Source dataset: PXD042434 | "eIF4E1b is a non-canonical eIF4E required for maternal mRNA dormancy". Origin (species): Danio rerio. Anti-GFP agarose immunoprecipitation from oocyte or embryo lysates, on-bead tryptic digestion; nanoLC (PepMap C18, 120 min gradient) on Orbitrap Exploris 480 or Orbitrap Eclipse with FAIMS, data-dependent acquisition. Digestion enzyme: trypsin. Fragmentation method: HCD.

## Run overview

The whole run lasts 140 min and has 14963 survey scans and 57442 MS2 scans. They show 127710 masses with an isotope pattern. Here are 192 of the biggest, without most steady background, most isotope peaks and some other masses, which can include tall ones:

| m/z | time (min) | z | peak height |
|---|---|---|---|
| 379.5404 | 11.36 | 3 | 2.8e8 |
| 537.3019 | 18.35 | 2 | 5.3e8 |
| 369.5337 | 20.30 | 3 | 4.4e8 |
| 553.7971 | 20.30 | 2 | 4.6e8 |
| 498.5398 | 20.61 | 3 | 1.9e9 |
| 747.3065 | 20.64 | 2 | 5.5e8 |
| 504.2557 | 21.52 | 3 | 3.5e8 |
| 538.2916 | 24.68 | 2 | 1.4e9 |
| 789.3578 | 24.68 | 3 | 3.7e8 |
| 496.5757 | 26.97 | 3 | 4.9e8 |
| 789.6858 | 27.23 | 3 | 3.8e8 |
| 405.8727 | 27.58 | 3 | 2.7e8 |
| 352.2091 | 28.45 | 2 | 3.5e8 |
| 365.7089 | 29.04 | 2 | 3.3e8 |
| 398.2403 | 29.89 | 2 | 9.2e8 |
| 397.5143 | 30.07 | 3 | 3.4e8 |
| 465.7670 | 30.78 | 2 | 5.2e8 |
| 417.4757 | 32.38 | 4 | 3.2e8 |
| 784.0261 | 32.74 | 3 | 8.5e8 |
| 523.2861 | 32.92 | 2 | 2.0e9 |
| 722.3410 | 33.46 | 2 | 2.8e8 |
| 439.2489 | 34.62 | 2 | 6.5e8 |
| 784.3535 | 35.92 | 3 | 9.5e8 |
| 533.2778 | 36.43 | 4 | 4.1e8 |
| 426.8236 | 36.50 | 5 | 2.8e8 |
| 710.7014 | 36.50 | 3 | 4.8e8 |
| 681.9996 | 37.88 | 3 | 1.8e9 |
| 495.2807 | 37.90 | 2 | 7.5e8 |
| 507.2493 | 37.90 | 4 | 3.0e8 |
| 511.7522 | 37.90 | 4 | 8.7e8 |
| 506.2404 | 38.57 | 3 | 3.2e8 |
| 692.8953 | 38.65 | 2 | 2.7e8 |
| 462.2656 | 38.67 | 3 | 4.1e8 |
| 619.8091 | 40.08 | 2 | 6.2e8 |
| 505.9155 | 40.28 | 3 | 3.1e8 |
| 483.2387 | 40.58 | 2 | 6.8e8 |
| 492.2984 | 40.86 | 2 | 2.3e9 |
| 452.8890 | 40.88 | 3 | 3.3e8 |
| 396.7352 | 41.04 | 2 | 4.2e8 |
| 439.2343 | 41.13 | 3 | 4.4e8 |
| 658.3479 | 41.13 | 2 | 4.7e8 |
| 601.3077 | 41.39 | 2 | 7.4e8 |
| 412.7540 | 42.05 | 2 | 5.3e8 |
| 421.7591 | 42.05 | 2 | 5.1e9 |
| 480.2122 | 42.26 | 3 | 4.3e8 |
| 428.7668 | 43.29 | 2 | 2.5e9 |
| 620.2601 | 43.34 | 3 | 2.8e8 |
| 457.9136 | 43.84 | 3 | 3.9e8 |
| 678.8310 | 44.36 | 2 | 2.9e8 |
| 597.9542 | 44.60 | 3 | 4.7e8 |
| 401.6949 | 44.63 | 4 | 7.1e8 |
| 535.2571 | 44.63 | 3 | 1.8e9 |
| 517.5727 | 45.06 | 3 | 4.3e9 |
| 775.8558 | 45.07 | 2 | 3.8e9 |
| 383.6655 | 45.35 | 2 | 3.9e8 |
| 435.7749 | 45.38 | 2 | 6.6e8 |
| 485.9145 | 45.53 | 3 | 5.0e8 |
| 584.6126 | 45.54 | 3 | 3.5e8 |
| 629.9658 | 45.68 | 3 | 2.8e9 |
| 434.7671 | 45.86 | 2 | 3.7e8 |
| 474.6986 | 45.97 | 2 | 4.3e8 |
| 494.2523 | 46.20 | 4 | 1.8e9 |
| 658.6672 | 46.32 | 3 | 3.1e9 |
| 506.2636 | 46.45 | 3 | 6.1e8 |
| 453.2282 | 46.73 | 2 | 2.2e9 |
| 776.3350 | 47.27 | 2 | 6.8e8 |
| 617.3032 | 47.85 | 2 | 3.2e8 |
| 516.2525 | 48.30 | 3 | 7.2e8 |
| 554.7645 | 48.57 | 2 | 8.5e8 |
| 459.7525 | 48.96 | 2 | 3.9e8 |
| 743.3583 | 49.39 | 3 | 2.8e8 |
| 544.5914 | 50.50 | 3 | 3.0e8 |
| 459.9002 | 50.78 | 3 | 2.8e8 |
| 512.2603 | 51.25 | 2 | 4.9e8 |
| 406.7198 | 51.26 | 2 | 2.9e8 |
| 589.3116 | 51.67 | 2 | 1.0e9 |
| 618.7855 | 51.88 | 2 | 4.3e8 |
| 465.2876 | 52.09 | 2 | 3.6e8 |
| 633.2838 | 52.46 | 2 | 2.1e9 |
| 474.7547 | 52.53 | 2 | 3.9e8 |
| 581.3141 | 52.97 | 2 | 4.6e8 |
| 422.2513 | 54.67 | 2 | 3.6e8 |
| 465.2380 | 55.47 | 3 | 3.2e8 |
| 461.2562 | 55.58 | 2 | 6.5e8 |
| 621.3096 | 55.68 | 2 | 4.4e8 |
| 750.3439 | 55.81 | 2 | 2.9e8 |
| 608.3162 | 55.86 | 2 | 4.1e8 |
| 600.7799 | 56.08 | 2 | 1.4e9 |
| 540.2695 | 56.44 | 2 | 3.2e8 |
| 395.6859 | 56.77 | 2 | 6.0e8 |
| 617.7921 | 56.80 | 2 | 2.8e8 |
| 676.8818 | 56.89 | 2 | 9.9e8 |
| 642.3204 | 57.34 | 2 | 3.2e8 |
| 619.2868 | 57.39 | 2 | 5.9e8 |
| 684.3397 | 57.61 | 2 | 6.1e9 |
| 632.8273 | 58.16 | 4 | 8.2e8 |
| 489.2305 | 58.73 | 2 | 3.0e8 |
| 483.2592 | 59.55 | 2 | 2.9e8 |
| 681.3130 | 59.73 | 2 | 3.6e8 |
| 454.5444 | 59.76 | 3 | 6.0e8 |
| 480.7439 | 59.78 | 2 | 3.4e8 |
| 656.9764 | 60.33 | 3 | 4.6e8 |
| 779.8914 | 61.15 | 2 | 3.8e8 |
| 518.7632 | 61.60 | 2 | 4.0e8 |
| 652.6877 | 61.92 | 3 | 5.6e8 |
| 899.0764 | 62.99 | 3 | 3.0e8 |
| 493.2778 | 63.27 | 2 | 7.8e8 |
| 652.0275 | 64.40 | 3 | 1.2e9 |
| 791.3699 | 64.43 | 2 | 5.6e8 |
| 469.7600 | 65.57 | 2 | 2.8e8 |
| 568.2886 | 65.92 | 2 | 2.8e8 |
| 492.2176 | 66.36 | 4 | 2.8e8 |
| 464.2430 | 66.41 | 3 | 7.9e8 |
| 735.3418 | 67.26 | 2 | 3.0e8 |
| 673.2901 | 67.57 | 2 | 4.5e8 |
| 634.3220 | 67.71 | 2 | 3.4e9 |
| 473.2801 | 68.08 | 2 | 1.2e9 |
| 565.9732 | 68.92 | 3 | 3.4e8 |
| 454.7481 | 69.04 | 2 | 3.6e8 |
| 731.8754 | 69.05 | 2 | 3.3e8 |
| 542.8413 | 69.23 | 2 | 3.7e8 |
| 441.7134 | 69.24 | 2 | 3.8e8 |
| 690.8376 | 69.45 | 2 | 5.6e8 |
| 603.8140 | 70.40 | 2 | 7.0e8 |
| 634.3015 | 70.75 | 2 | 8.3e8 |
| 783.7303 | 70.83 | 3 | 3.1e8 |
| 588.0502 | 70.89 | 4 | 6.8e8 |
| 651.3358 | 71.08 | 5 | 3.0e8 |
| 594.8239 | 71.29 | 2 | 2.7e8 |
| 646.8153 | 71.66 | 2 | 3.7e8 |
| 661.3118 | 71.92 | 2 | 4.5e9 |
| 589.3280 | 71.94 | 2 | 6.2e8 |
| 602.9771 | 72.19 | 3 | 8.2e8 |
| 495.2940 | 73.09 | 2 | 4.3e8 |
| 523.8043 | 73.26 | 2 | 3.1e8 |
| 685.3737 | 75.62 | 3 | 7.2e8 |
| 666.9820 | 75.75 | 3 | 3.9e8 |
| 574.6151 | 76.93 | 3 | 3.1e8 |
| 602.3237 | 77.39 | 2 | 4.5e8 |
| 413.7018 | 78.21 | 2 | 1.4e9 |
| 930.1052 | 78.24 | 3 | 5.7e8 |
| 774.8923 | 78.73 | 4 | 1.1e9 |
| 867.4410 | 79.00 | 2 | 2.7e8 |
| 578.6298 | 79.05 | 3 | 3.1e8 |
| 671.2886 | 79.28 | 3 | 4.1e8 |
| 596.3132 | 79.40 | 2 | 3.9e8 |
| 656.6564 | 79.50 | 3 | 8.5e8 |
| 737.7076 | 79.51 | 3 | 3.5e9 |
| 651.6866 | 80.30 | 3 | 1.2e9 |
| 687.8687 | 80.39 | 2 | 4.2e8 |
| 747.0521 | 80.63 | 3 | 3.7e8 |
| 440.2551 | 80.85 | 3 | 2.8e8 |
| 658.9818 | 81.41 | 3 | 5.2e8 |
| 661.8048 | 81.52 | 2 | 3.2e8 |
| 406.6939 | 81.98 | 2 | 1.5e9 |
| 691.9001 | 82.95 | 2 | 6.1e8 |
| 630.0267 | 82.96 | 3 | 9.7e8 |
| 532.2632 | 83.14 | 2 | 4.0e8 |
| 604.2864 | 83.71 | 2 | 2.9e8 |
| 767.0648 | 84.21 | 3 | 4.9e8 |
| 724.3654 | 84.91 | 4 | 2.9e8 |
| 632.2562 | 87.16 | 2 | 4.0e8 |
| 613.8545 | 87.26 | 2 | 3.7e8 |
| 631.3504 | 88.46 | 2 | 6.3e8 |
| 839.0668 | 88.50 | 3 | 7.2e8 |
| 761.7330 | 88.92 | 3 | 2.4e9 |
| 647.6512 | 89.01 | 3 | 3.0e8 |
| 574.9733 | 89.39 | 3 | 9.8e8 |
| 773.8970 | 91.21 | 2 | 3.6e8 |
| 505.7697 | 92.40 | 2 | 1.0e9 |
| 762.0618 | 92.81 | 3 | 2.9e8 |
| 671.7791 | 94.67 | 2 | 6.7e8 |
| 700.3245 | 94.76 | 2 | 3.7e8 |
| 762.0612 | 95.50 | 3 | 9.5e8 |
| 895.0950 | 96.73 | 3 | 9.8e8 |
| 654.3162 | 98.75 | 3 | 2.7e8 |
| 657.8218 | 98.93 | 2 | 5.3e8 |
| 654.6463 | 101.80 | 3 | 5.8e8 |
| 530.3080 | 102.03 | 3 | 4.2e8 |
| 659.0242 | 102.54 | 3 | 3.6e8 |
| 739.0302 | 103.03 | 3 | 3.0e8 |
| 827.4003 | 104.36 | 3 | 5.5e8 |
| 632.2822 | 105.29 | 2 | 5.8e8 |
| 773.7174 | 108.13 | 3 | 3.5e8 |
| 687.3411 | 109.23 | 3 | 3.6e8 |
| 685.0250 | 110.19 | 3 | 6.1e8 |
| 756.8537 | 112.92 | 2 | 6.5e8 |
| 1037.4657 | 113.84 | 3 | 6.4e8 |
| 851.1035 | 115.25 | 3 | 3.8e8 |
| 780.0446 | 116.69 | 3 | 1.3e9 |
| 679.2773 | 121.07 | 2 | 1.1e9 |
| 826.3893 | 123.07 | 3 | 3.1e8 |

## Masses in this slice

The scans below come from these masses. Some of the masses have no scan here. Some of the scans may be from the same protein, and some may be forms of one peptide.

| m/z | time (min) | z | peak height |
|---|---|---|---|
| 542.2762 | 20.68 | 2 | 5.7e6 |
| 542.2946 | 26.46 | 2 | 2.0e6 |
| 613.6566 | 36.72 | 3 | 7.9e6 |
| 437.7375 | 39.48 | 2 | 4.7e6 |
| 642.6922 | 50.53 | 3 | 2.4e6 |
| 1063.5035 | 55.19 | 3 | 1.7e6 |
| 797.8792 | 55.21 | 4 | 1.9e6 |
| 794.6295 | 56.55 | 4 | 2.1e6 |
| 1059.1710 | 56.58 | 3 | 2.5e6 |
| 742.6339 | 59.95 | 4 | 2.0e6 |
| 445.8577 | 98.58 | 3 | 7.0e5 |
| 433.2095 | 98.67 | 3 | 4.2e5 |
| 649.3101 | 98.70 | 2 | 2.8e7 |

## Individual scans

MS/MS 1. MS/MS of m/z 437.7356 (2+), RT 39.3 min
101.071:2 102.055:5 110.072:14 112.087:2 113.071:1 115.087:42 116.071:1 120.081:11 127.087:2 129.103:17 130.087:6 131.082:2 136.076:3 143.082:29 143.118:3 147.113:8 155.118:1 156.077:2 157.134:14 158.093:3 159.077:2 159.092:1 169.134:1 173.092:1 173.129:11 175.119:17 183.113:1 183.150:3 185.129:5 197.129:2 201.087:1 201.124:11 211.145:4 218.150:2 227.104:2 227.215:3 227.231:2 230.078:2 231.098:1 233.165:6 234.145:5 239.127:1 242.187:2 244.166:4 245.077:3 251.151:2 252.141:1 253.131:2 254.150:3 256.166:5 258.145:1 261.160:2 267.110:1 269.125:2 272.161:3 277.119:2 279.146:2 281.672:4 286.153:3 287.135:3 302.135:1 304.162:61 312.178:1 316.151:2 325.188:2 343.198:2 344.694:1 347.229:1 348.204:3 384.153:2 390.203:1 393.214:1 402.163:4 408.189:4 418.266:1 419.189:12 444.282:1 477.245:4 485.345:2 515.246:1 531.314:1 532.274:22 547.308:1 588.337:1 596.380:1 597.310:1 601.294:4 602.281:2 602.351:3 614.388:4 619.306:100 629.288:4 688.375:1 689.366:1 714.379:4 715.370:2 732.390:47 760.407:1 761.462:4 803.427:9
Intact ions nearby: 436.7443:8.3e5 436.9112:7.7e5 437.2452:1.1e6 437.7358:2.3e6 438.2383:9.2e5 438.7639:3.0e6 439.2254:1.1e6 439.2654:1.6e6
Annotated peaks: {"102.055": "imm. E", "112.087": "imm. R-NH3", "115.087": "a2", "143.082": "b2", "157.134": "AL-CO internal", "158.093": "y1-NH3", "173.129": "LS-CO internal", "175.119": "y1", "183.113": "LS-H2O internal", "185.129": "AL internal", "201.124": "LS internal", "245.077": "DE internal", "254.150": "ALS-H2O internal", "256.166": "b3", "272.161": "ALS internal", "286.153": "y2-H2O", "287.135": "y2-NH3", "304.162": "y2", "316.151": "SLD internal", "325.188": "b4-H2O", "343.198": "b4", "393.214": "y7-H2O(2+)", "402.163": "y3-NH3", "419.189": "y3", "515.246": "y4-NH3", "532.274": "y4", "601.294": "y5-H2O", "602.281": "y5-NH3", "619.306": "y5", "714.379": "y6-H2O", "715.370": "y6-NH3", "732.390": "y6", "803.427": "y7"}
Top hit: AALSLDER, very high, 99%

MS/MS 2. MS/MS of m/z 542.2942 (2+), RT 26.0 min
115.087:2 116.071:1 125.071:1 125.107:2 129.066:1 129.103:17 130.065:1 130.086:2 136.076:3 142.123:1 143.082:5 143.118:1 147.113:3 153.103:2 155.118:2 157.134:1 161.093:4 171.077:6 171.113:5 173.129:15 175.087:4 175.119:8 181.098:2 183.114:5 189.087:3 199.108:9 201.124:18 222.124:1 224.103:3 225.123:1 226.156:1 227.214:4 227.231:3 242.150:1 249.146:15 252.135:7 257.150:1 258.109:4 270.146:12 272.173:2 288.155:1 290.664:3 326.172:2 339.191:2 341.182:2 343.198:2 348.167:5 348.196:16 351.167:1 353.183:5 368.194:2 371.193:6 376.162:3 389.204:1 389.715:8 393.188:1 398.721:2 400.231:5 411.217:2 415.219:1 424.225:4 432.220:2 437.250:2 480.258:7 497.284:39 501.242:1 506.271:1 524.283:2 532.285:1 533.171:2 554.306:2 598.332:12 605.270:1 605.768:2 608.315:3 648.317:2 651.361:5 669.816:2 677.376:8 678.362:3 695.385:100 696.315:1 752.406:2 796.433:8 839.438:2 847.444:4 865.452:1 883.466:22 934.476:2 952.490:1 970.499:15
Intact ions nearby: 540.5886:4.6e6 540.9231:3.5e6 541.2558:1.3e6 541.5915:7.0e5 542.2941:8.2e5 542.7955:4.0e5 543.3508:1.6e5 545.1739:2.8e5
Annotated peaks: {"161.093": "ST-CO internal", "171.077": "ST-H2O internal", "171.113": "TP-CO internal", "173.129": "a2", "175.119": "y1", "181.098": "TP-H2O internal", "183.114": "b2-H2O", "189.087": "ST internal", "199.108": "TP internal", "201.124": "b2", "270.146": "b3-H2O", "288.155": "b3", "290.664": "y5-H2O(2+)", "339.191": "y6-H2O(2+)", "348.196": "y6(2+)", "371.193": "b4-H2O", "389.204": "b4", "389.715": "y7-H2O(2+)", "398.721": "y7(2+)", "400.231": "y3", "480.258": "y4-NH3", "497.284": "y4", "598.332": "y5", "677.376": "y6-H2O", "678.362": "y6-NH3", "695.385": "y6", "796.433": "y7", "865.452": "y8-H2O", "883.466": "y8", "952.490": "y9-H2O", "970.499": "y9"}
Top hit: LSSTPTPPQR, very high, 99%

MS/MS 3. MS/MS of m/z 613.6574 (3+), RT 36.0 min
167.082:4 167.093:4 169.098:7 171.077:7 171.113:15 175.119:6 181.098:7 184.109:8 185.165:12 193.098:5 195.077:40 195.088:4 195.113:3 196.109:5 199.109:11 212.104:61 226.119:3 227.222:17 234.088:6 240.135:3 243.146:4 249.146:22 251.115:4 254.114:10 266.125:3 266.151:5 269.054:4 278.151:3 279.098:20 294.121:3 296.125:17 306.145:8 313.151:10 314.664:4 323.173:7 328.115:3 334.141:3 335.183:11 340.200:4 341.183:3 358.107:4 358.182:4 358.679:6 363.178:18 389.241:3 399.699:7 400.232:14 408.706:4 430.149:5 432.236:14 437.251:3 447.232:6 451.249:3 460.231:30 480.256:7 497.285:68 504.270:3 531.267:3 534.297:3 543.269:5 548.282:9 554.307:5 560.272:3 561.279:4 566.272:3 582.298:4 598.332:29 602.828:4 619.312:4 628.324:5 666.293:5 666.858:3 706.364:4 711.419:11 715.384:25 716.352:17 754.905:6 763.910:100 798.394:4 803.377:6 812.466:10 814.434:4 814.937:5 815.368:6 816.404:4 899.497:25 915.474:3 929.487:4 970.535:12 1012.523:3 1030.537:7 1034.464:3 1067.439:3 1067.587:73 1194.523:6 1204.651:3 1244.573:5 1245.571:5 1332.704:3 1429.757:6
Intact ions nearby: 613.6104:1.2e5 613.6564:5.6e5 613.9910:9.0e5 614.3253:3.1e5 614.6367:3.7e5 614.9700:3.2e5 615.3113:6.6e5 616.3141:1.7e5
Annotated peaks: {"167.093": "GH-CO internal", "169.098": "PA internal", "171.113": "PT-CO internal", "175.119": "y1", "181.098": "PT-H2O internal", "184.109": "a2", "195.077": "b2-NH3", "195.088": "GH internal", "195.113": "PP internal", "199.109": "PT internal", "212.104": "b2", "226.119": "PAG internal", "249.146": "y5(2+)", "266.125": "AGH internal", "266.151": "PPA internal", "296.125": "b3-NH3", "313.151": "b3", "323.173": "PPAG internal", "363.178": "PAGH internal", "400.232": "y4", "460.231": "PPAGH internal", "480.256": "y5-NH3", "497.285": "y5", "531.267": "PAGHPA internal", "534.297": "y11(2+)", "598.332": "y6", "602.828": "y12(2+)", "666.858": "y14(2+)", "711.419": "y7", "715.384": "y15(2+)", "754.905": "y16-H2O(2+)", "763.910": "y16(2+)", "812.466": "y8", "814.434": "y17(2+)", "814.937": "y17(2+) isotope", "899.497": "y9", "970.535": "y10", "1067.587": "y11", "1204.651": "y12", "1332.704": "y14", "1429.757": "y15"}
Top hit: NPTPPAGHPASTLTPPAGR, very high, 99%

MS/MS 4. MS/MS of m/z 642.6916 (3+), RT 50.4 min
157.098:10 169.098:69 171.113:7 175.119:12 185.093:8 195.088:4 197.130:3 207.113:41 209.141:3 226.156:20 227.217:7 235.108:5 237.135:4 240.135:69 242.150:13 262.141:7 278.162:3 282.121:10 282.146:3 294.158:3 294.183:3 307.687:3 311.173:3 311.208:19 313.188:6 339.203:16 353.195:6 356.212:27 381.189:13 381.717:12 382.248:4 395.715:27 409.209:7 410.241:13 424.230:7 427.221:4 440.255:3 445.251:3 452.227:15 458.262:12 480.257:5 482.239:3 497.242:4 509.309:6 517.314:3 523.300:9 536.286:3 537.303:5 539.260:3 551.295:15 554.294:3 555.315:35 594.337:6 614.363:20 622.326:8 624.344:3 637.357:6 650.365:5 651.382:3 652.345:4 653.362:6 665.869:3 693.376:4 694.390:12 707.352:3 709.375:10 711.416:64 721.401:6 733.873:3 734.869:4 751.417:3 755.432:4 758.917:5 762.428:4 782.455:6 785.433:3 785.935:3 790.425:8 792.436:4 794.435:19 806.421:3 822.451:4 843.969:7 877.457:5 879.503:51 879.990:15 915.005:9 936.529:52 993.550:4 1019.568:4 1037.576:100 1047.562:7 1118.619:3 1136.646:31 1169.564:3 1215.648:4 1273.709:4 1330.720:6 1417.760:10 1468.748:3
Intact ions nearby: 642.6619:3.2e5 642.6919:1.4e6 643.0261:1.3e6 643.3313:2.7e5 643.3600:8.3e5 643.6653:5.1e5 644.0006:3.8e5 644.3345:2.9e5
Annotated peaks: {"169.098": "b2", "171.113": "AV internal", "175.119": "y1", "195.088": "GH internal", "209.141": "HV-CO internal", "237.135": "HV internal", "240.135": "b3", "242.150": "QL internal", "282.121": "SGH internal", "294.158": "GHV internal", "307.687": "y5(2+)", "311.208": "a4", "313.188": "AAVA internal", "339.203": "b4", "356.212": "y6(2+)", "381.189": "VSGH internal", "382.248": "a5", "395.715": "b9(2+)", "410.241": "b5", "440.255": "y8(2+)", "445.251": "b10(2+)", "509.309": "b6", "517.314": "y4", "537.303": "PPTQL internal", "614.363": "y5", "637.357": "y12(2+)", "653.362": "b8", "665.869": "y13(2+)", "694.390": "y6-NH3", "711.416": "y6", "758.917": "y15(2+)", "762.428": "a9", "782.455": "y7", "785.433": "y16-H2O(2+)", "785.935": "y16-H2O(2+) isotope", "790.425": "b9", "794.435": "y16(2+)", "843.969": "y17(2+)", "879.503": "y8", "915.005": "y19(2+)", "936.529": "y9", "1019.568": "y10-H2O", "1037.576": "y10", "1047.562": "b12", "1136.646": "y11", "1215.648": "b14", "1273.709": "y12", "1330.720": "y13", "1417.760": "y14"}
Top hit: PAAVAVSGHVTGPAPPTQLR, very high, 99%

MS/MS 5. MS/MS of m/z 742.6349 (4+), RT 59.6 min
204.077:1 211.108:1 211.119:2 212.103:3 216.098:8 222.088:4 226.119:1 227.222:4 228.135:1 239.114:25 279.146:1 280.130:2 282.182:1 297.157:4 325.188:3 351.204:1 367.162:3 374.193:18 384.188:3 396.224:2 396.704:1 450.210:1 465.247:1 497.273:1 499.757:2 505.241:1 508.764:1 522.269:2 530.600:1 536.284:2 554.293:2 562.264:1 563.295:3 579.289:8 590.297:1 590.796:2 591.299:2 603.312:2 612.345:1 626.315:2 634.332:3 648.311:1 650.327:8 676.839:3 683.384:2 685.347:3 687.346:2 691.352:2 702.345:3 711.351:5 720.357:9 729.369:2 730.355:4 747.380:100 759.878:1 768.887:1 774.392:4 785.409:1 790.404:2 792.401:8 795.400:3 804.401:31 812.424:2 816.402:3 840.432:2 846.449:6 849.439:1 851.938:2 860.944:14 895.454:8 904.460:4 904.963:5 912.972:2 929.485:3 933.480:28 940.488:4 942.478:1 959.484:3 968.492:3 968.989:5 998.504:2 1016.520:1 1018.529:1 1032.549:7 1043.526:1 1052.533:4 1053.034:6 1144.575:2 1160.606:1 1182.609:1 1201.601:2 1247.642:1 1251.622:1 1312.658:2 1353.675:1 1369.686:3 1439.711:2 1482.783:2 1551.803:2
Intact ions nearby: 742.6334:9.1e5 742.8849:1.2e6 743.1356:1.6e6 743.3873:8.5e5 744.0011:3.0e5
Annotated peaks: {"211.119": "a2", "212.103": "PN internal", "216.098": "SQ internal", "226.119": "PAG internal", "228.135": "NL internal", "239.114": "b2", "282.182": "PAL internal", "325.188": "PNL internal", "374.193": "y7(2+)", "396.224": "PNLA internal", "396.704": "b8(2+)", "450.210": "b4", "497.273": "PALSQ internal", "505.241": "y4-NH3", "522.269": "y4", "554.293": "PNLAGT internal", "562.264": "y5-NH3", "563.295": "b5", "579.289": "y5", "590.796": "b12(2+)", "591.299": "b12(2+) isotope", "603.312": "b19(3+)", "626.315": "b13(2+)", "634.332": "b6", "650.327": "y6", "676.839": "b14(2+)", "691.352": "b7", "711.351": "b15-H2O(2+)", "720.357": "b15(2+)", "729.369": "y7-H2O", "730.355": "y7-NH3", "747.380": "y7", "759.878": "b16-H2O(2+)", "768.887": "b16(2+)", "774.392": "b8-H2O", "792.401": "b8", "795.400": "b17-H2O(2+)", "804.401": "b17(2+)", "846.449": "y8", "851.938": "b18-H2O(2+)", "860.944": "b18(2+)", "895.454": "b19-H2O(2+)", "904.460": "b19(2+)", "904.963": "b19(2+) isotope", "933.480": "y9", "959.484": "b20-H2O(2+)", "968.492": "b20(2+)", "968.989": "b20(2+) isotope", "1032.549": "y10", "1043.526": "b11", "1052.533": "b22-H2O(2+)", "1053.034": "b22-NH3(2+)", "1160.606": "y11", "1247.642": "y12", "1251.622": "b13", "1439.711": "b15"}
Top hit: THPNLAGTPPGHATSPALSQVSVPAGPSYR, very high, 99%

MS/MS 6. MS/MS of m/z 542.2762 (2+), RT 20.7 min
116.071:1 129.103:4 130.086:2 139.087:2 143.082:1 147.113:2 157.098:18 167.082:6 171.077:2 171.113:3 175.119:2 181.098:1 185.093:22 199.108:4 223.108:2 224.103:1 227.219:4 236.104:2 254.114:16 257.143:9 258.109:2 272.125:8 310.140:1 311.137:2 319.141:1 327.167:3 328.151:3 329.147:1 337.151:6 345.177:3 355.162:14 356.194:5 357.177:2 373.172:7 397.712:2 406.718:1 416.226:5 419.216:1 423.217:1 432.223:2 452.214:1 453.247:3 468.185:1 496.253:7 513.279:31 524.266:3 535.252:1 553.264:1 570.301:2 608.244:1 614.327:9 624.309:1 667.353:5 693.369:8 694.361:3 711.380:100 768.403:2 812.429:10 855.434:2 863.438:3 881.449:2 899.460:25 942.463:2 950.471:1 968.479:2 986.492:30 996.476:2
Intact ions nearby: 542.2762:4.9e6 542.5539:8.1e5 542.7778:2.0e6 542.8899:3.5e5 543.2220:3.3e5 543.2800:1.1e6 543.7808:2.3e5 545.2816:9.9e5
Annotated peaks: {"157.098": "a2", "167.082": "b2-H2O", "171.113": "TP-CO internal", "175.119": "y1", "181.098": "TP-H2O internal", "185.093": "b2", "199.108": "TP internal", "254.114": "b3-H2O", "257.143": "y5(2+)", "272.125": "b3", "345.177": "a4", "355.162": "b4-H2O", "356.194": "y7(2+)", "373.172": "b4", "397.712": "y8-H2O(2+)", "406.718": "y8(2+)", "416.226": "y4", "452.214": "b5-H2O", "496.253": "y5-NH3", "513.279": "y5", "553.264": "b6-H2O", "614.327": "y6", "693.369": "y7-H2O", "711.380": "y7", "812.429": "y8", "881.449": "y9-H2O", "899.460": "y9", "968.479": "y10-H2O", "986.492": "y10"}
Top hit: PSSTPTPPSGR, very high, 99%

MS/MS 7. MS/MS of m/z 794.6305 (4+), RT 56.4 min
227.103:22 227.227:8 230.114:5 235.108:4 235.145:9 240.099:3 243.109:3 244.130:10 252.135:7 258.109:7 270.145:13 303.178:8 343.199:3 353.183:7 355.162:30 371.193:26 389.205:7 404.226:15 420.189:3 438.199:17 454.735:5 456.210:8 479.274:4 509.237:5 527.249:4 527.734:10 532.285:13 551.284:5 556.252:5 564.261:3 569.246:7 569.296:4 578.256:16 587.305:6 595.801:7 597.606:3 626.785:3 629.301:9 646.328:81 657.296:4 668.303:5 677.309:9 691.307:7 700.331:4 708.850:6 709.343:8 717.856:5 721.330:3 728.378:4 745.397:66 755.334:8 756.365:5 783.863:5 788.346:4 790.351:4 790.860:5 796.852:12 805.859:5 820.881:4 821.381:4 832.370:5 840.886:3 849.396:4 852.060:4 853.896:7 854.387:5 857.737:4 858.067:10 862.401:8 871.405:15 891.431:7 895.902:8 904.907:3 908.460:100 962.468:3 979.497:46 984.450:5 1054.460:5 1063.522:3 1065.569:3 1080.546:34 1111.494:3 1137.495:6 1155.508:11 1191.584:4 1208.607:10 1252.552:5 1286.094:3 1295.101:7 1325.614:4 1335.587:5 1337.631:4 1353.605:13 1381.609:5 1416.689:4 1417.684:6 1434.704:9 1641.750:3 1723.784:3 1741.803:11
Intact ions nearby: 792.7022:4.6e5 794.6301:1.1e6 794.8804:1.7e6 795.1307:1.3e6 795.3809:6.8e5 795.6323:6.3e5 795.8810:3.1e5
Annotated peaks: {"227.103": "PE internal", "230.114": "QT internal", "235.108": "AY internal", "240.099": "EQ-H2O internal", "243.109": "NQ internal", "258.109": "EQ internal", "270.145": "b3-H2O", "303.178": "y2", "355.162": "PEQ internal", "371.193": "b4-H2O", "389.205": "b4", "404.226": "y3", "454.735": "y7(2+)", "456.210": "QTPE internal", "479.274": "PPQR internal", "527.249": "PEQTA internal", "532.285": "y4", "569.296": "b6-H2O", "587.305": "b6", "595.801": "y10-H2O(2+)", "629.301": "y5-NH3", "646.328": "y5", "708.850": "y12-H2O(2+)", "709.343": "y12-NH3(2+)", "717.856": "y12(2+)", "745.397": "y6", "820.881": "b15(2+)", "821.381": "b15(2+) isotope", "862.401": "b16-H2O(2+)", "871.405": "b16(2+)", "891.431": "y7-NH3", "908.460": "y7", "962.468": "y8-NH3", "979.497": "y8", "984.450": "b18(2+)", "1063.522": "y9-NH3", "1065.569": "b10", "1080.546": "y9", "1191.584": "y10-NH3", "1208.607": "y10", "1286.094": "y22-H2O(2+)", "1295.101": "y22(2+)", "1416.689": "y12-H2O", "1417.684": "y12-NH3", "1434.704": "y12", "1723.784": "b16-H2O", "1741.803": "b16"}
Top hit: LSSTPTPPQRPSNC[+45.9877]QTPEQTAYVNQTQR, high, 90%

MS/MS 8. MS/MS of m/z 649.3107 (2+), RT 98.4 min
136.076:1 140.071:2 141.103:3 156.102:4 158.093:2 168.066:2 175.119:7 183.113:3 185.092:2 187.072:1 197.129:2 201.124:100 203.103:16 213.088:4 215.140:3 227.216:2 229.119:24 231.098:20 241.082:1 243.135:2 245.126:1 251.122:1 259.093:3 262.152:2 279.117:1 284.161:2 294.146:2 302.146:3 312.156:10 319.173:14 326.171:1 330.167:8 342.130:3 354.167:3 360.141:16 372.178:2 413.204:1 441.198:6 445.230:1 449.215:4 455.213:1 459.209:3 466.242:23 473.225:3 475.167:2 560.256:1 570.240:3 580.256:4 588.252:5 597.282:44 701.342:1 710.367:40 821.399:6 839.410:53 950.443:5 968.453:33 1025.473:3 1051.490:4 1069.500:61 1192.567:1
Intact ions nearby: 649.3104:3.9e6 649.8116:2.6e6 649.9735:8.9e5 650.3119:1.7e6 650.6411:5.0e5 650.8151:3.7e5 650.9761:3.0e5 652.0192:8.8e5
Annotated peaks: {"158.093": "y1-NH3", "175.119": "y1", "197.129": "IT-H2O internal", "201.124": "a2", "203.103": "TE-CO internal", "213.088": "TE-H2O internal", "215.140": "IT internal", "229.119": "b2", "231.098": "TE internal", "241.082": "EE-H2O internal", "243.135": "EI internal", "245.126": "y2-NH3", "251.122": "MF-CO internal", "259.093": "EE internal", "262.152": "y2", "279.117": "MF internal", "302.146": "y3-NH3", "312.156": "b3-H2O", "319.173": "y3", "330.167": "b3", "342.130": "TEE-H2O internal", "354.167": "EEI-H2O internal", "360.141": "TEE internal", "372.178": "EEI internal", "441.198": "b4-H2O", "449.215": "y4-NH3", "459.209": "b4", "466.242": "y4", "473.225": "ITEE internal", "560.256": "a5", "570.240": "b5-H2O", "580.256": "y5-NH3", "588.252": "b5", "597.282": "y5", "701.342": "b6", "710.367": "y6", "821.399": "y7-H2O", "839.410": "y7", "950.443": "y8-H2O", "968.453": "y8", "1051.490": "y9-H2O", "1069.500": "y9"}
Top hit: DITEEIMFGSR, very high, 99%

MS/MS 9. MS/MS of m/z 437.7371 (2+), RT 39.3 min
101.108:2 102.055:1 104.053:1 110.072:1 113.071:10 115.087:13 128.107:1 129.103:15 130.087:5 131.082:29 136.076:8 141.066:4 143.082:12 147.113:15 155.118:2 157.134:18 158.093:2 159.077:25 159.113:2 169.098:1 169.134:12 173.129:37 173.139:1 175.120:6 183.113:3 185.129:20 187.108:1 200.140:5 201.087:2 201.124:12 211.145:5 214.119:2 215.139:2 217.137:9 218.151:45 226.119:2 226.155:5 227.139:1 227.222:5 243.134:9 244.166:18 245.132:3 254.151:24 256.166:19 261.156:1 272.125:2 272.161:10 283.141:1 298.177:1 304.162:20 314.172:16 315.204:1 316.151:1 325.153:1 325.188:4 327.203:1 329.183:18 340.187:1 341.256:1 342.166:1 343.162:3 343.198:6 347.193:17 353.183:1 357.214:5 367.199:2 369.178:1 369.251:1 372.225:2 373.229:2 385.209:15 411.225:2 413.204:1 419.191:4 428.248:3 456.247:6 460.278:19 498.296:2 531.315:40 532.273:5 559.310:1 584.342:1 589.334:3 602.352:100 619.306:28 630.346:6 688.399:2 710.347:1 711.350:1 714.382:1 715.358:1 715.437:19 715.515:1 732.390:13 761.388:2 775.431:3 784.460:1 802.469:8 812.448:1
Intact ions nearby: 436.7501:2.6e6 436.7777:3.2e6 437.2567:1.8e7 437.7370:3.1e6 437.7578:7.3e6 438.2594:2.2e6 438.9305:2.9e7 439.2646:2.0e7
Same precursor as scan 1 and at about the same time. Shared peaks include scan 1's b3, b4, y1, y2, y3, y4, y5 and y6.
Annotated peaks: {"102.055": "imm. E", "115.087": "a2", "143.082": "b2", "158.093": "y1-NH3", "175.120": "y1", "256.166": "b3", "304.162": "y2", "315.204": "a4", "325.188": "b4-H2O", "343.198": "b4", "419.191": "y3", "532.273": "y4", "619.306": "y5", "714.382": "y6-H2O", "715.358": "y6-NH3", "732.390": "y6"}
Top hit: AALSLDER, very high, 99%
Another precursor seems to contribute: ASIAALEAK (2+, m/z 437.26): y1 147.113, b2 159.077, y2 218.151, b3 272.161, y3 347.193, y4 460.278, y5 531.315, y6 602.352, y7 715.437, y8 802.469

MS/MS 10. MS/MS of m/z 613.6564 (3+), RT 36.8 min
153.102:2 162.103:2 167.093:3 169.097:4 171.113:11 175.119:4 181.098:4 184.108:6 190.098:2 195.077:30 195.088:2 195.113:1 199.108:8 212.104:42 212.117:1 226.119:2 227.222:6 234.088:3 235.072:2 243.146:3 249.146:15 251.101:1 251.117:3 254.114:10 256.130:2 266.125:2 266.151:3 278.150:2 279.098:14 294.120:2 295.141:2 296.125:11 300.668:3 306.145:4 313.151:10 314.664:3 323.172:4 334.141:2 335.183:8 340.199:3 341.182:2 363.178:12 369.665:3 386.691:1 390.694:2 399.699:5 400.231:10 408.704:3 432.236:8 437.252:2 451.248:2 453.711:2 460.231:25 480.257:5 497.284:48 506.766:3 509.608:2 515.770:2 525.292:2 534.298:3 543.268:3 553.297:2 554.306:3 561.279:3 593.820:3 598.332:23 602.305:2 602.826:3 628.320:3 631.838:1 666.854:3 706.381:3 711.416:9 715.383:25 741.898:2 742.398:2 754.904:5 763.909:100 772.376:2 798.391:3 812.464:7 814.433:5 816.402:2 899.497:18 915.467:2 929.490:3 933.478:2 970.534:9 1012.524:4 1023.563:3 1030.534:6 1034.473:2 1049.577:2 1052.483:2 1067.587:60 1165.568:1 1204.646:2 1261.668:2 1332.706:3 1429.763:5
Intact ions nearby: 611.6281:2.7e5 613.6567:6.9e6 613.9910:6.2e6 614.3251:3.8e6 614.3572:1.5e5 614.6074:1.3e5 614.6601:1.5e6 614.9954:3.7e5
Same precursor as scan 3. Shared peaks include that scan's y12, y12(2+), y14, y14(2+), y15, y15(2+), y16(2+) and y17(2+).
Annotated peaks: {"167.093": "GH-CO internal", "169.097": "PA internal", "171.113": "PT-CO internal", "175.119": "y1", "181.098": "PT-H2O internal", "184.108": "a2", "195.077": "b2-NH3", "195.088": "GH internal", "195.113": "PP internal", "199.108": "PT internal", "212.104": "b2", "226.119": "PAG internal", "249.146": "y5(2+)", "256.130": "PAS internal", "266.125": "AGH internal", "266.151": "PPA internal", "295.141": "b3-H2O", "296.125": "b3-NH3", "313.151": "b3", "323.172": "PPAG internal", "363.178": "PAGH internal", "386.691": "b8(2+)", "400.231": "y4", "460.231": "PPAGH internal", "480.257": "y5-NH3", "497.284": "y5", "509.608": "y16(3+)", "525.292": "y11-H2O(2+)", "534.298": "y11(2+)", "593.820": "y12-H2O(2+)", "598.332": "y6", "602.826": "y12(2+)", "666.854": "y14(2+)", "706.381": "y15-H2O(2+)", "711.416": "y7", "715.383": "y15(2+)", "754.904": "y16-H2O(2+)", "763.909": "y16(2+)", "772.376": "b8", "812.464": "y8", "814.433": "y17(2+)", "899.497": "y9", "970.534": "y10", "1049.577": "y11-H2O", "1067.587": "y11", "1204.646": "y12", "1261.668": "y13", "1332.706": "y14", "1429.763": "y15"}
Top hit: NPTPPAGHPASTLTPPAGR, very high, 99%

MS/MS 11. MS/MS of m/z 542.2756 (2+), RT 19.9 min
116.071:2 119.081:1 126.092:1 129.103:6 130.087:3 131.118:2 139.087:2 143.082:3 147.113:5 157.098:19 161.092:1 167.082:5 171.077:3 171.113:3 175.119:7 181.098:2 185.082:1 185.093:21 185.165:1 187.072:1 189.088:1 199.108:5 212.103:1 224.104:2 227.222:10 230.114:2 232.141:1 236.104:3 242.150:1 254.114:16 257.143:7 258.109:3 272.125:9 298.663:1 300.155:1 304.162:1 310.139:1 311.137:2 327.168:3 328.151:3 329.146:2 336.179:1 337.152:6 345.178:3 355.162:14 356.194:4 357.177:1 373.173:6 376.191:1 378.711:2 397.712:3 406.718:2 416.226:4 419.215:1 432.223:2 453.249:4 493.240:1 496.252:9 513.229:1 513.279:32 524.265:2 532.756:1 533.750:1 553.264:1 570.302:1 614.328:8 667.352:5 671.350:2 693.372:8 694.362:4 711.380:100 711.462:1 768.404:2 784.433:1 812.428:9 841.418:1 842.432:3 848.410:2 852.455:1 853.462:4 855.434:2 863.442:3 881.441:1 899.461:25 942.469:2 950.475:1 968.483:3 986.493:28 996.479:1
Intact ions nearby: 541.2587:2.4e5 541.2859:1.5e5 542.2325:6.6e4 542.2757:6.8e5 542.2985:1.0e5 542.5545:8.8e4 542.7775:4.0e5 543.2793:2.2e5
The same precursor as scan 6. Shared peaks include that scan's y5(2+), y6, y7, y7(2+), y8, y8(2+), y9 and y10.
Annotated peaks: {"157.098": "a2", "161.092": "ST-CO internal", "167.082": "b2-H2O", "171.077": "ST-H2O internal", "171.113": "TP-CO internal", "175.119": "y1", "181.098": "TP-H2O internal", "185.093": "b2", "189.088": "ST internal", "199.108": "TP internal", "232.141": "y2", "254.114": "b3-H2O", "257.143": "y5(2+)", "272.125": "b3", "298.663": "y6-H2O(2+)", "300.155": "TPT internal", "345.178": "a4", "355.162": "b4-H2O", "356.194": "y7(2+)", "373.173": "b4", "397.712": "y8-H2O(2+)", "406.718": "y8(2+)", "416.226": "y4", "496.252": "y5-NH3", "513.279": "y5", "553.264": "b6-H2O", "614.328": "y6", "693.372": "y7-H2O", "711.380": "y7", "812.428": "y8", "899.461": "y9", "968.483": "y10-H2O", "986.493": "y10"}
Top hit: PSSTPTPPSGR, very high, 99%

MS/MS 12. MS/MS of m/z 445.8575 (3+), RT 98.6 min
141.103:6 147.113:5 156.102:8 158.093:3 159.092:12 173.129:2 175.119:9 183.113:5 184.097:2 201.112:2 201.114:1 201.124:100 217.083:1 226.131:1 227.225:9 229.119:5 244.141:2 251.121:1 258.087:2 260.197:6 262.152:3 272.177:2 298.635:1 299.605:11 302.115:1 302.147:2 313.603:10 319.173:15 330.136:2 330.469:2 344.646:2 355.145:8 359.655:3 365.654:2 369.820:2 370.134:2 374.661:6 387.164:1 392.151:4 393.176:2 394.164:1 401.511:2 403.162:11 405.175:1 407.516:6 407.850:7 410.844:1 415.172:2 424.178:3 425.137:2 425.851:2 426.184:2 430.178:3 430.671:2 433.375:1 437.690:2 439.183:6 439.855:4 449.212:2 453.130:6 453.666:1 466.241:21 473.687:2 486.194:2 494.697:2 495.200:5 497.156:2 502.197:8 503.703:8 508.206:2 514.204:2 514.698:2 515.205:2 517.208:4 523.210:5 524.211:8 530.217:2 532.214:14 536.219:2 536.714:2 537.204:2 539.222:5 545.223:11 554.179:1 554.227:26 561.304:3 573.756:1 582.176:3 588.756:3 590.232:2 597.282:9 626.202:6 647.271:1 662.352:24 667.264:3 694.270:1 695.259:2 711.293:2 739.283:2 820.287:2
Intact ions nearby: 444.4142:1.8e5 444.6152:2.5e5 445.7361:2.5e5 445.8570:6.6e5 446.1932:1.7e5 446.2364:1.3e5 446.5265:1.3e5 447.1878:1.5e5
Relative to scan 8, this peptide measures about 37.94 Da heavier. Recurring here: scan 8's b2, y1, y2, y3, y4 and y5. Moved by the same mass: that scan's b5 to 626.202, b6 to 739.283.
Annotated peaks: {"158.093": "y1-NH3", "175.119": "y1", "201.124": "a2", "229.119": "b2", "244.141": "y2-H2O", "262.152": "y2", "302.147": "y3-NH3", "319.173": "y3", "369.820": "y9(3+)", "407.516": "y10(3+)", "407.850": "y10(3+) isotope", "430.178": "y7-H2O(2+)", "430.671": "y7-NH3(2+)", "439.183": "y7(2+)", "439.855": "precursor-H2O(3+)", "449.212": "y4-NH3", "466.241": "y4", "494.697": "y8-H2O(2+)", "503.703": "y8(2+)", "545.223": "y9-H2O(2+)", "554.227": "y9(2+)", "597.282": "y5", "626.202": "b5", "711.293": "a6", "739.283": "b6"}
Top hit: DITEEIMFGSR + a calcium ion in place of two protons (+37.947 Da) (site open), high, 90%

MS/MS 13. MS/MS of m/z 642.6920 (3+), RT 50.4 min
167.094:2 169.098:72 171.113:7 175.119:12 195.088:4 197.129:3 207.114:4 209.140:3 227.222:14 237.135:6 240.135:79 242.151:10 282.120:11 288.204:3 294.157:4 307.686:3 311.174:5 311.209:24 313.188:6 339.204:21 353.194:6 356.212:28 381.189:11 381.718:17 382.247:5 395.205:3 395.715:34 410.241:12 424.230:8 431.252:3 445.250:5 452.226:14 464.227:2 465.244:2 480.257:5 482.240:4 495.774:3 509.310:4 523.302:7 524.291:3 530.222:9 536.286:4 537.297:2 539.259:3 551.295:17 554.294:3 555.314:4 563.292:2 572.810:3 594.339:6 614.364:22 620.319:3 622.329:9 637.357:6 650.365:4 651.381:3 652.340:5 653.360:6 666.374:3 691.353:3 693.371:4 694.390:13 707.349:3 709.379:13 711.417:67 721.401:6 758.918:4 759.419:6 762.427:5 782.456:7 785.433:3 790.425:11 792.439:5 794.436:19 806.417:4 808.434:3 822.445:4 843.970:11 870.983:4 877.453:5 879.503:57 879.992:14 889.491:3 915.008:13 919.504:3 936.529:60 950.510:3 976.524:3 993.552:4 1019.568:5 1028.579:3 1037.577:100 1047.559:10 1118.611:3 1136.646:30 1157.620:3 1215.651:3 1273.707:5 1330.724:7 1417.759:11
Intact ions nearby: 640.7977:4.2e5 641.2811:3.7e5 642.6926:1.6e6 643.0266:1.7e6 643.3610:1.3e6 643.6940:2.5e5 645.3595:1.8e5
The same precursor as scan 4 and at about the same time. Recurring here: that scan's y12, y12(2+), y13, y14, y15(2+), y16(2+), y17(2+) and y19(2+).
Annotated peaks: {"167.094": "GH-CO internal", "169.098": "b2", "171.113": "AV internal", "175.119": "y1", "195.088": "GH internal", "209.140": "HV-CO internal", "237.135": "HV internal", "240.135": "b3", "242.151": "QL internal", "282.120": "SGH internal", "288.204": "y2", "294.157": "GHV internal", "307.686": "y5(2+)", "311.209": "a4", "313.188": "AAVA internal", "339.204": "b4", "356.212": "y6(2+)", "381.189": "VSGH internal", "382.247": "a5", "395.205": "GHVT internal", "395.715": "b9(2+)", "410.241": "b5", "431.252": "y8-H2O(2+)", "445.250": "b10(2+)", "495.774": "b11(2+)", "509.310": "b6", "572.810": "b13(2+)", "614.364": "y5", "637.357": "y12(2+)", "653.360": "b8", "694.390": "y6-NH3", "709.379": "y14(2+)", "711.417": "y6", "758.918": "y15(2+)", "759.419": "y15(2+) isotope", "762.427": "a9", "782.456": "y7", "785.433": "y16-H2O(2+)", "790.425": "b9", "794.436": "y16(2+)", "843.970": "y17(2+)", "870.983": "y18-NH3(2+)", "879.503": "y8", "889.491": "b10", "915.008": "y19(2+)", "919.504": "y9-NH3", "936.529": "y9", "1019.568": "y10-H2O", "1037.577": "y10", "1047.559": "b12", "1136.646": "y11", "1215.651": "b14", "1273.707": "y12", "1330.724": "y13", "1417.759": "y14"}
Top hit: PAAVAVSGHVTGPAPPTQLR, very high, 99%

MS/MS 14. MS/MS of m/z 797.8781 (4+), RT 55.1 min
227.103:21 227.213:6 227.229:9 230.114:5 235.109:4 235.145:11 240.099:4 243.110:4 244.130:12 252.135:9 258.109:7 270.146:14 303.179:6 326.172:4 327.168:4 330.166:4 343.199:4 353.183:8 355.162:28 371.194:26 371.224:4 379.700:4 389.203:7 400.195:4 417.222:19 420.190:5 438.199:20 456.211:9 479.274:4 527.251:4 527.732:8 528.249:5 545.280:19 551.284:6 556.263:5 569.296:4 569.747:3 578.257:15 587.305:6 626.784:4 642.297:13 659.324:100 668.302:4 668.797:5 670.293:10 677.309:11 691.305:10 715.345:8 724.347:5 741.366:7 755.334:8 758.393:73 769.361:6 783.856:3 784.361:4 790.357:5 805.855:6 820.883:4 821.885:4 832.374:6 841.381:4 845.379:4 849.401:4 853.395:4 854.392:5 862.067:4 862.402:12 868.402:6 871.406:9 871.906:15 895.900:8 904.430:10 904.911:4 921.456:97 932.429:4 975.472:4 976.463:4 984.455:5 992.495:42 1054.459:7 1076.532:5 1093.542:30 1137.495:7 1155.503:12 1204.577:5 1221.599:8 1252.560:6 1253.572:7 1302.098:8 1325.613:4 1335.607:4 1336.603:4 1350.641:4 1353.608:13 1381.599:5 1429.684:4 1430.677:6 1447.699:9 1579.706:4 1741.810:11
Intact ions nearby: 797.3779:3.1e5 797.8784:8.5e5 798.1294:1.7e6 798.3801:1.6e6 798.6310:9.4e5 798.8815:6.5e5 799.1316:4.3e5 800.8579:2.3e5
Annotated peaks: {"227.103": "PE internal", "230.114": "QT internal", "235.109": "AY internal", "240.099": "EQ-H2O internal", "243.110": "NQ internal", "258.109": "EQ internal", "270.146": "b3-H2O", "303.179": "y2", "327.168": "QTP internal", "330.166": "y5(2+)", "355.162": "PEQ internal", "371.194": "b4-H2O", "379.700": "y6(2+)", "389.203": "b4", "400.195": "y3-NH3", "417.222": "y3", "456.211": "QTPE internal", "479.274": "PPQR internal", "527.251": "PEQTA internal", "528.249": "y4-NH3", "545.280": "y4", "569.296": "b6-H2O", "587.305": "b6", "642.297": "y5-NH3", "659.324": "y5", "715.345": "y12-H2O(2+)", "724.347": "y12(2+)", "741.366": "y6-NH3", "758.393": "y6", "820.883": "b15(2+)", "862.402": "b16-H2O(2+)", "871.406": "b16(2+)", "871.906": "b16(2+) isotope", "904.430": "y7-NH3", "921.456": "y7", "975.472": "y8-NH3", "984.455": "b18(2+)", "992.495": "y8", "1093.542": "y9", "1204.577": "y10-NH3", "1221.599": "y10", "1350.641": "y11", "1429.684": "y12-H2O", "1430.677": "y12-NH3", "1447.699": "y12", "1741.810": "b16"}
Top hit: LSSTPTPPQRPSNC[+45.9877]QTPEQTAYVNQNQR, high, 90%

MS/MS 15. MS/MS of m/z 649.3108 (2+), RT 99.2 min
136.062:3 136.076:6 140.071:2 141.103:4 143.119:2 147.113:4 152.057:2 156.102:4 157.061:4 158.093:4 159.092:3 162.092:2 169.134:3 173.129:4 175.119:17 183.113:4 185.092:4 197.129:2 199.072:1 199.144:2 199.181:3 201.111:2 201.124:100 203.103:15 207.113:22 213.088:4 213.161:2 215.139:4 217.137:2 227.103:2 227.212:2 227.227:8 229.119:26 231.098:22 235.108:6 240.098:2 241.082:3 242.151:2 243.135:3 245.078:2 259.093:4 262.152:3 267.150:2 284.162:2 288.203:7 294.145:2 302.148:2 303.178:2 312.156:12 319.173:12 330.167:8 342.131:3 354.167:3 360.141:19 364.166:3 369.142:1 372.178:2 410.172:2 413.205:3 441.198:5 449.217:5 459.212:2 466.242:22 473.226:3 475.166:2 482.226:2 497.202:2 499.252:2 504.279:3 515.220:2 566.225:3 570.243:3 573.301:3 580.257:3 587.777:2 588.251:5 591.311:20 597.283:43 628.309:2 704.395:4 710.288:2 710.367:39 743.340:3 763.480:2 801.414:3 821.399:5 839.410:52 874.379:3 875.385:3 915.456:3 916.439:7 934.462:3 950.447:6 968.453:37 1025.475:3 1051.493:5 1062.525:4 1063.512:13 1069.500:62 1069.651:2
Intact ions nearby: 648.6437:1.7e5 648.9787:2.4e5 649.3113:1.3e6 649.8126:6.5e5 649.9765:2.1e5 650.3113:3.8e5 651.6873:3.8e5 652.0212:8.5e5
The same precursor as scan 8. Shared peaks include that scan's y2, y3, y4, y5, y6, y7, y8 and y9.
Annotated peaks: {"158.093": "y1-NH3", "175.119": "y1", "197.129": "IT-H2O internal", "201.124": "a2", "203.103": "TE-CO internal", "213.088": "TE-H2O internal", "215.139": "IT internal", "229.119": "b2", "231.098": "TE internal", "241.082": "EE-H2O internal", "243.135": "EI internal", "259.093": "EE internal", "262.152": "y2", "302.148": "y3-NH3", "312.156": "b3-H2O", "319.173": "y3", "330.167": "b3", "342.131": "TEE-H2O internal", "354.167": "EEI-H2O internal", "360.141": "TEE internal", "372.178": "EEI internal", "441.198": "b4-H2O", "449.217": "y4-NH3", "459.212": "b4", "466.242": "y4", "473.226": "ITEE internal", "570.243": "b5-H2O", "580.257": "y5-NH3", "588.251": "b5", "597.283": "y5", "710.367": "y6", "821.399": "y7-H2O", "839.410": "y7", "950.447": "y8-H2O", "968.453": "y8", "1051.493": "y9-H2O", "1069.500": "y9"}
Top hit: DITEEIMFGSR, very high, 99%

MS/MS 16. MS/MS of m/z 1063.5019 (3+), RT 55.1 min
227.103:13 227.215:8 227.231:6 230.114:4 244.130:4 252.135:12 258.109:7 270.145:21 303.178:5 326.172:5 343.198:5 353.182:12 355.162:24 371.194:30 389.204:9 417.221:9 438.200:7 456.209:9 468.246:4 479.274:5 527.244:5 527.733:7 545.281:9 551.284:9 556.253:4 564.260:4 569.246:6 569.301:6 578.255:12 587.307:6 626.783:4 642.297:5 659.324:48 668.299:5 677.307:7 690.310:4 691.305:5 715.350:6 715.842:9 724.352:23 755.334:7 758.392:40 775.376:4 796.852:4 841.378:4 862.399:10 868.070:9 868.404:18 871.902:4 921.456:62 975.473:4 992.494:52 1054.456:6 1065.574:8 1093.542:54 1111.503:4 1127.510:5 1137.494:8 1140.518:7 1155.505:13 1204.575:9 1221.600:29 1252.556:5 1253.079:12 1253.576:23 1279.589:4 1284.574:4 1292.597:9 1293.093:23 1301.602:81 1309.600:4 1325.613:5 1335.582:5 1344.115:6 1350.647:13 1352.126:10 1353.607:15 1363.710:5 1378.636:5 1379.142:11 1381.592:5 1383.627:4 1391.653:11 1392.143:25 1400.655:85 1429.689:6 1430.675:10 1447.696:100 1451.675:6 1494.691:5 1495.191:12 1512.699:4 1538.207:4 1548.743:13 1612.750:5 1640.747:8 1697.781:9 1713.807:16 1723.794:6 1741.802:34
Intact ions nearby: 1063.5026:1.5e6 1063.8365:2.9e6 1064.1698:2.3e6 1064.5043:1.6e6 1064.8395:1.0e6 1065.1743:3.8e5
Same neutral mass as scan 14, at another charge and at about the same time. Recurring here: that scan's y6, y7, y8, y9, y10, y11, y12 and y12(2+).
Annotated peaks: {"227.103": "PE internal", "230.114": "QT internal", "258.109": "EQ internal", "270.145": "b3-H2O", "303.178": "y2", "355.162": "PEQ internal", "371.194": "b4-H2O", "389.204": "b4", "417.221": "y3", "456.209": "QTPE internal", "468.246": "b5-H2O", "479.274": "PPQR internal", "527.244": "PEQTA internal", "545.281": "y4", "587.307": "b6", "642.297": "y5-NH3", "659.324": "y5", "690.310": "PEQTAY internal", "715.350": "y12-H2O(2+)", "715.842": "y12-NH3(2+)", "724.352": "y12(2+)", "758.392": "y6", "862.399": "b16-H2O(2+)", "921.456": "y7", "975.473": "y8-NH3", "992.494": "y8", "1065.574": "b10", "1093.542": "y9", "1140.518": "y19(2+)", "1204.575": "y10-NH3", "1221.600": "y10", "1253.079": "y21(2+)", "1253.576": "y21(2+) isotope", "1292.597": "y22-H2O(2+)", "1293.093": "y22-NH3(2+)", "1301.602": "y22(2+)", "1350.647": "y11", "1352.126": "y23(2+)", "1363.710": "b13", "1391.653": "y24-H2O(2+)", "1392.143": "y24-NH3(2+)", "1400.655": "y24(2+)", "1429.689": "y12-H2O", "1430.675": "y12-NH3", "1447.696": "y12", "1494.691": "y26(2+)", "1495.191": "y26(2+) isotope", "1512.699": "b14", "1538.207": "y27(2+)", "1548.743": "y13", "1640.747": "b15", "1713.807": "a16", "1723.794": "b16-H2O", "1741.802": "b16"}
Top hit: LSSTPTPPQRPSNC[+45.9877]QTPEQTAYVNQNQR, high, 90%

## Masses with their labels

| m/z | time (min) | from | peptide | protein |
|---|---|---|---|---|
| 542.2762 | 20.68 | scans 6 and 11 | PSSTPTPPSGR | eif4g3a |
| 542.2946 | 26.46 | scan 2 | LSSTPTPPQR | eif4g3a |
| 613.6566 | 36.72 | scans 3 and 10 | NPTPPAGHPASTLTPPAGR | eif4g3a |
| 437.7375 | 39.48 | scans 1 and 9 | AALSLDER | eif4g3a |
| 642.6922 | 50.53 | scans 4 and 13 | PAAVAVSGHVTGPAPPTQLR | eif4g3a |
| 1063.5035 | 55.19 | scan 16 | LSSTPTPPQRPSNC[+45.9877]QTPEQTAYVNQNQR | eif4g3a |
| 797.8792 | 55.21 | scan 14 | LSSTPTPPQRPSNC[+45.9877]QTPEQTAYVNQNQR | eif4g3a |
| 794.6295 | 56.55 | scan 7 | LSSTPTPPQRPSNC[+45.9877]QTPEQTAYVNQTQR | a variant or close relative of eif4g3a |
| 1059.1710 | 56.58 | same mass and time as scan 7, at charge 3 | LSSTPTPPQRPSNC[+45.9877]QTPEQTAYVNQTQR | a variant or close relative of eif4g3a |
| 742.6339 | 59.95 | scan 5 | THPNLAGTPPGHATSPALSQVSVPAGPSYR | eif4g3a |
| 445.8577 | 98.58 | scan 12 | DITEEIMFGSR and a calcium ion in place of two protons (+37.947 Da), position not fixed by the fragments | eif4g3a |
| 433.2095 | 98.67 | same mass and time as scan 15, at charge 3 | DITEEIMFGSR | eif4g3a |
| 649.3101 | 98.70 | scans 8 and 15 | DITEEIMFGSR | eif4g3a |

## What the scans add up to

- Scans 1, 2, 3, 4, 5, 6, 7, 8, 9, 10, 11, 12, 13, 14, 15 and 16: 9 peptides of Eukaryotic translation initiation factor 4 gamma, 3a (eif4g3a, A0A140LGN9) or of its close relatives.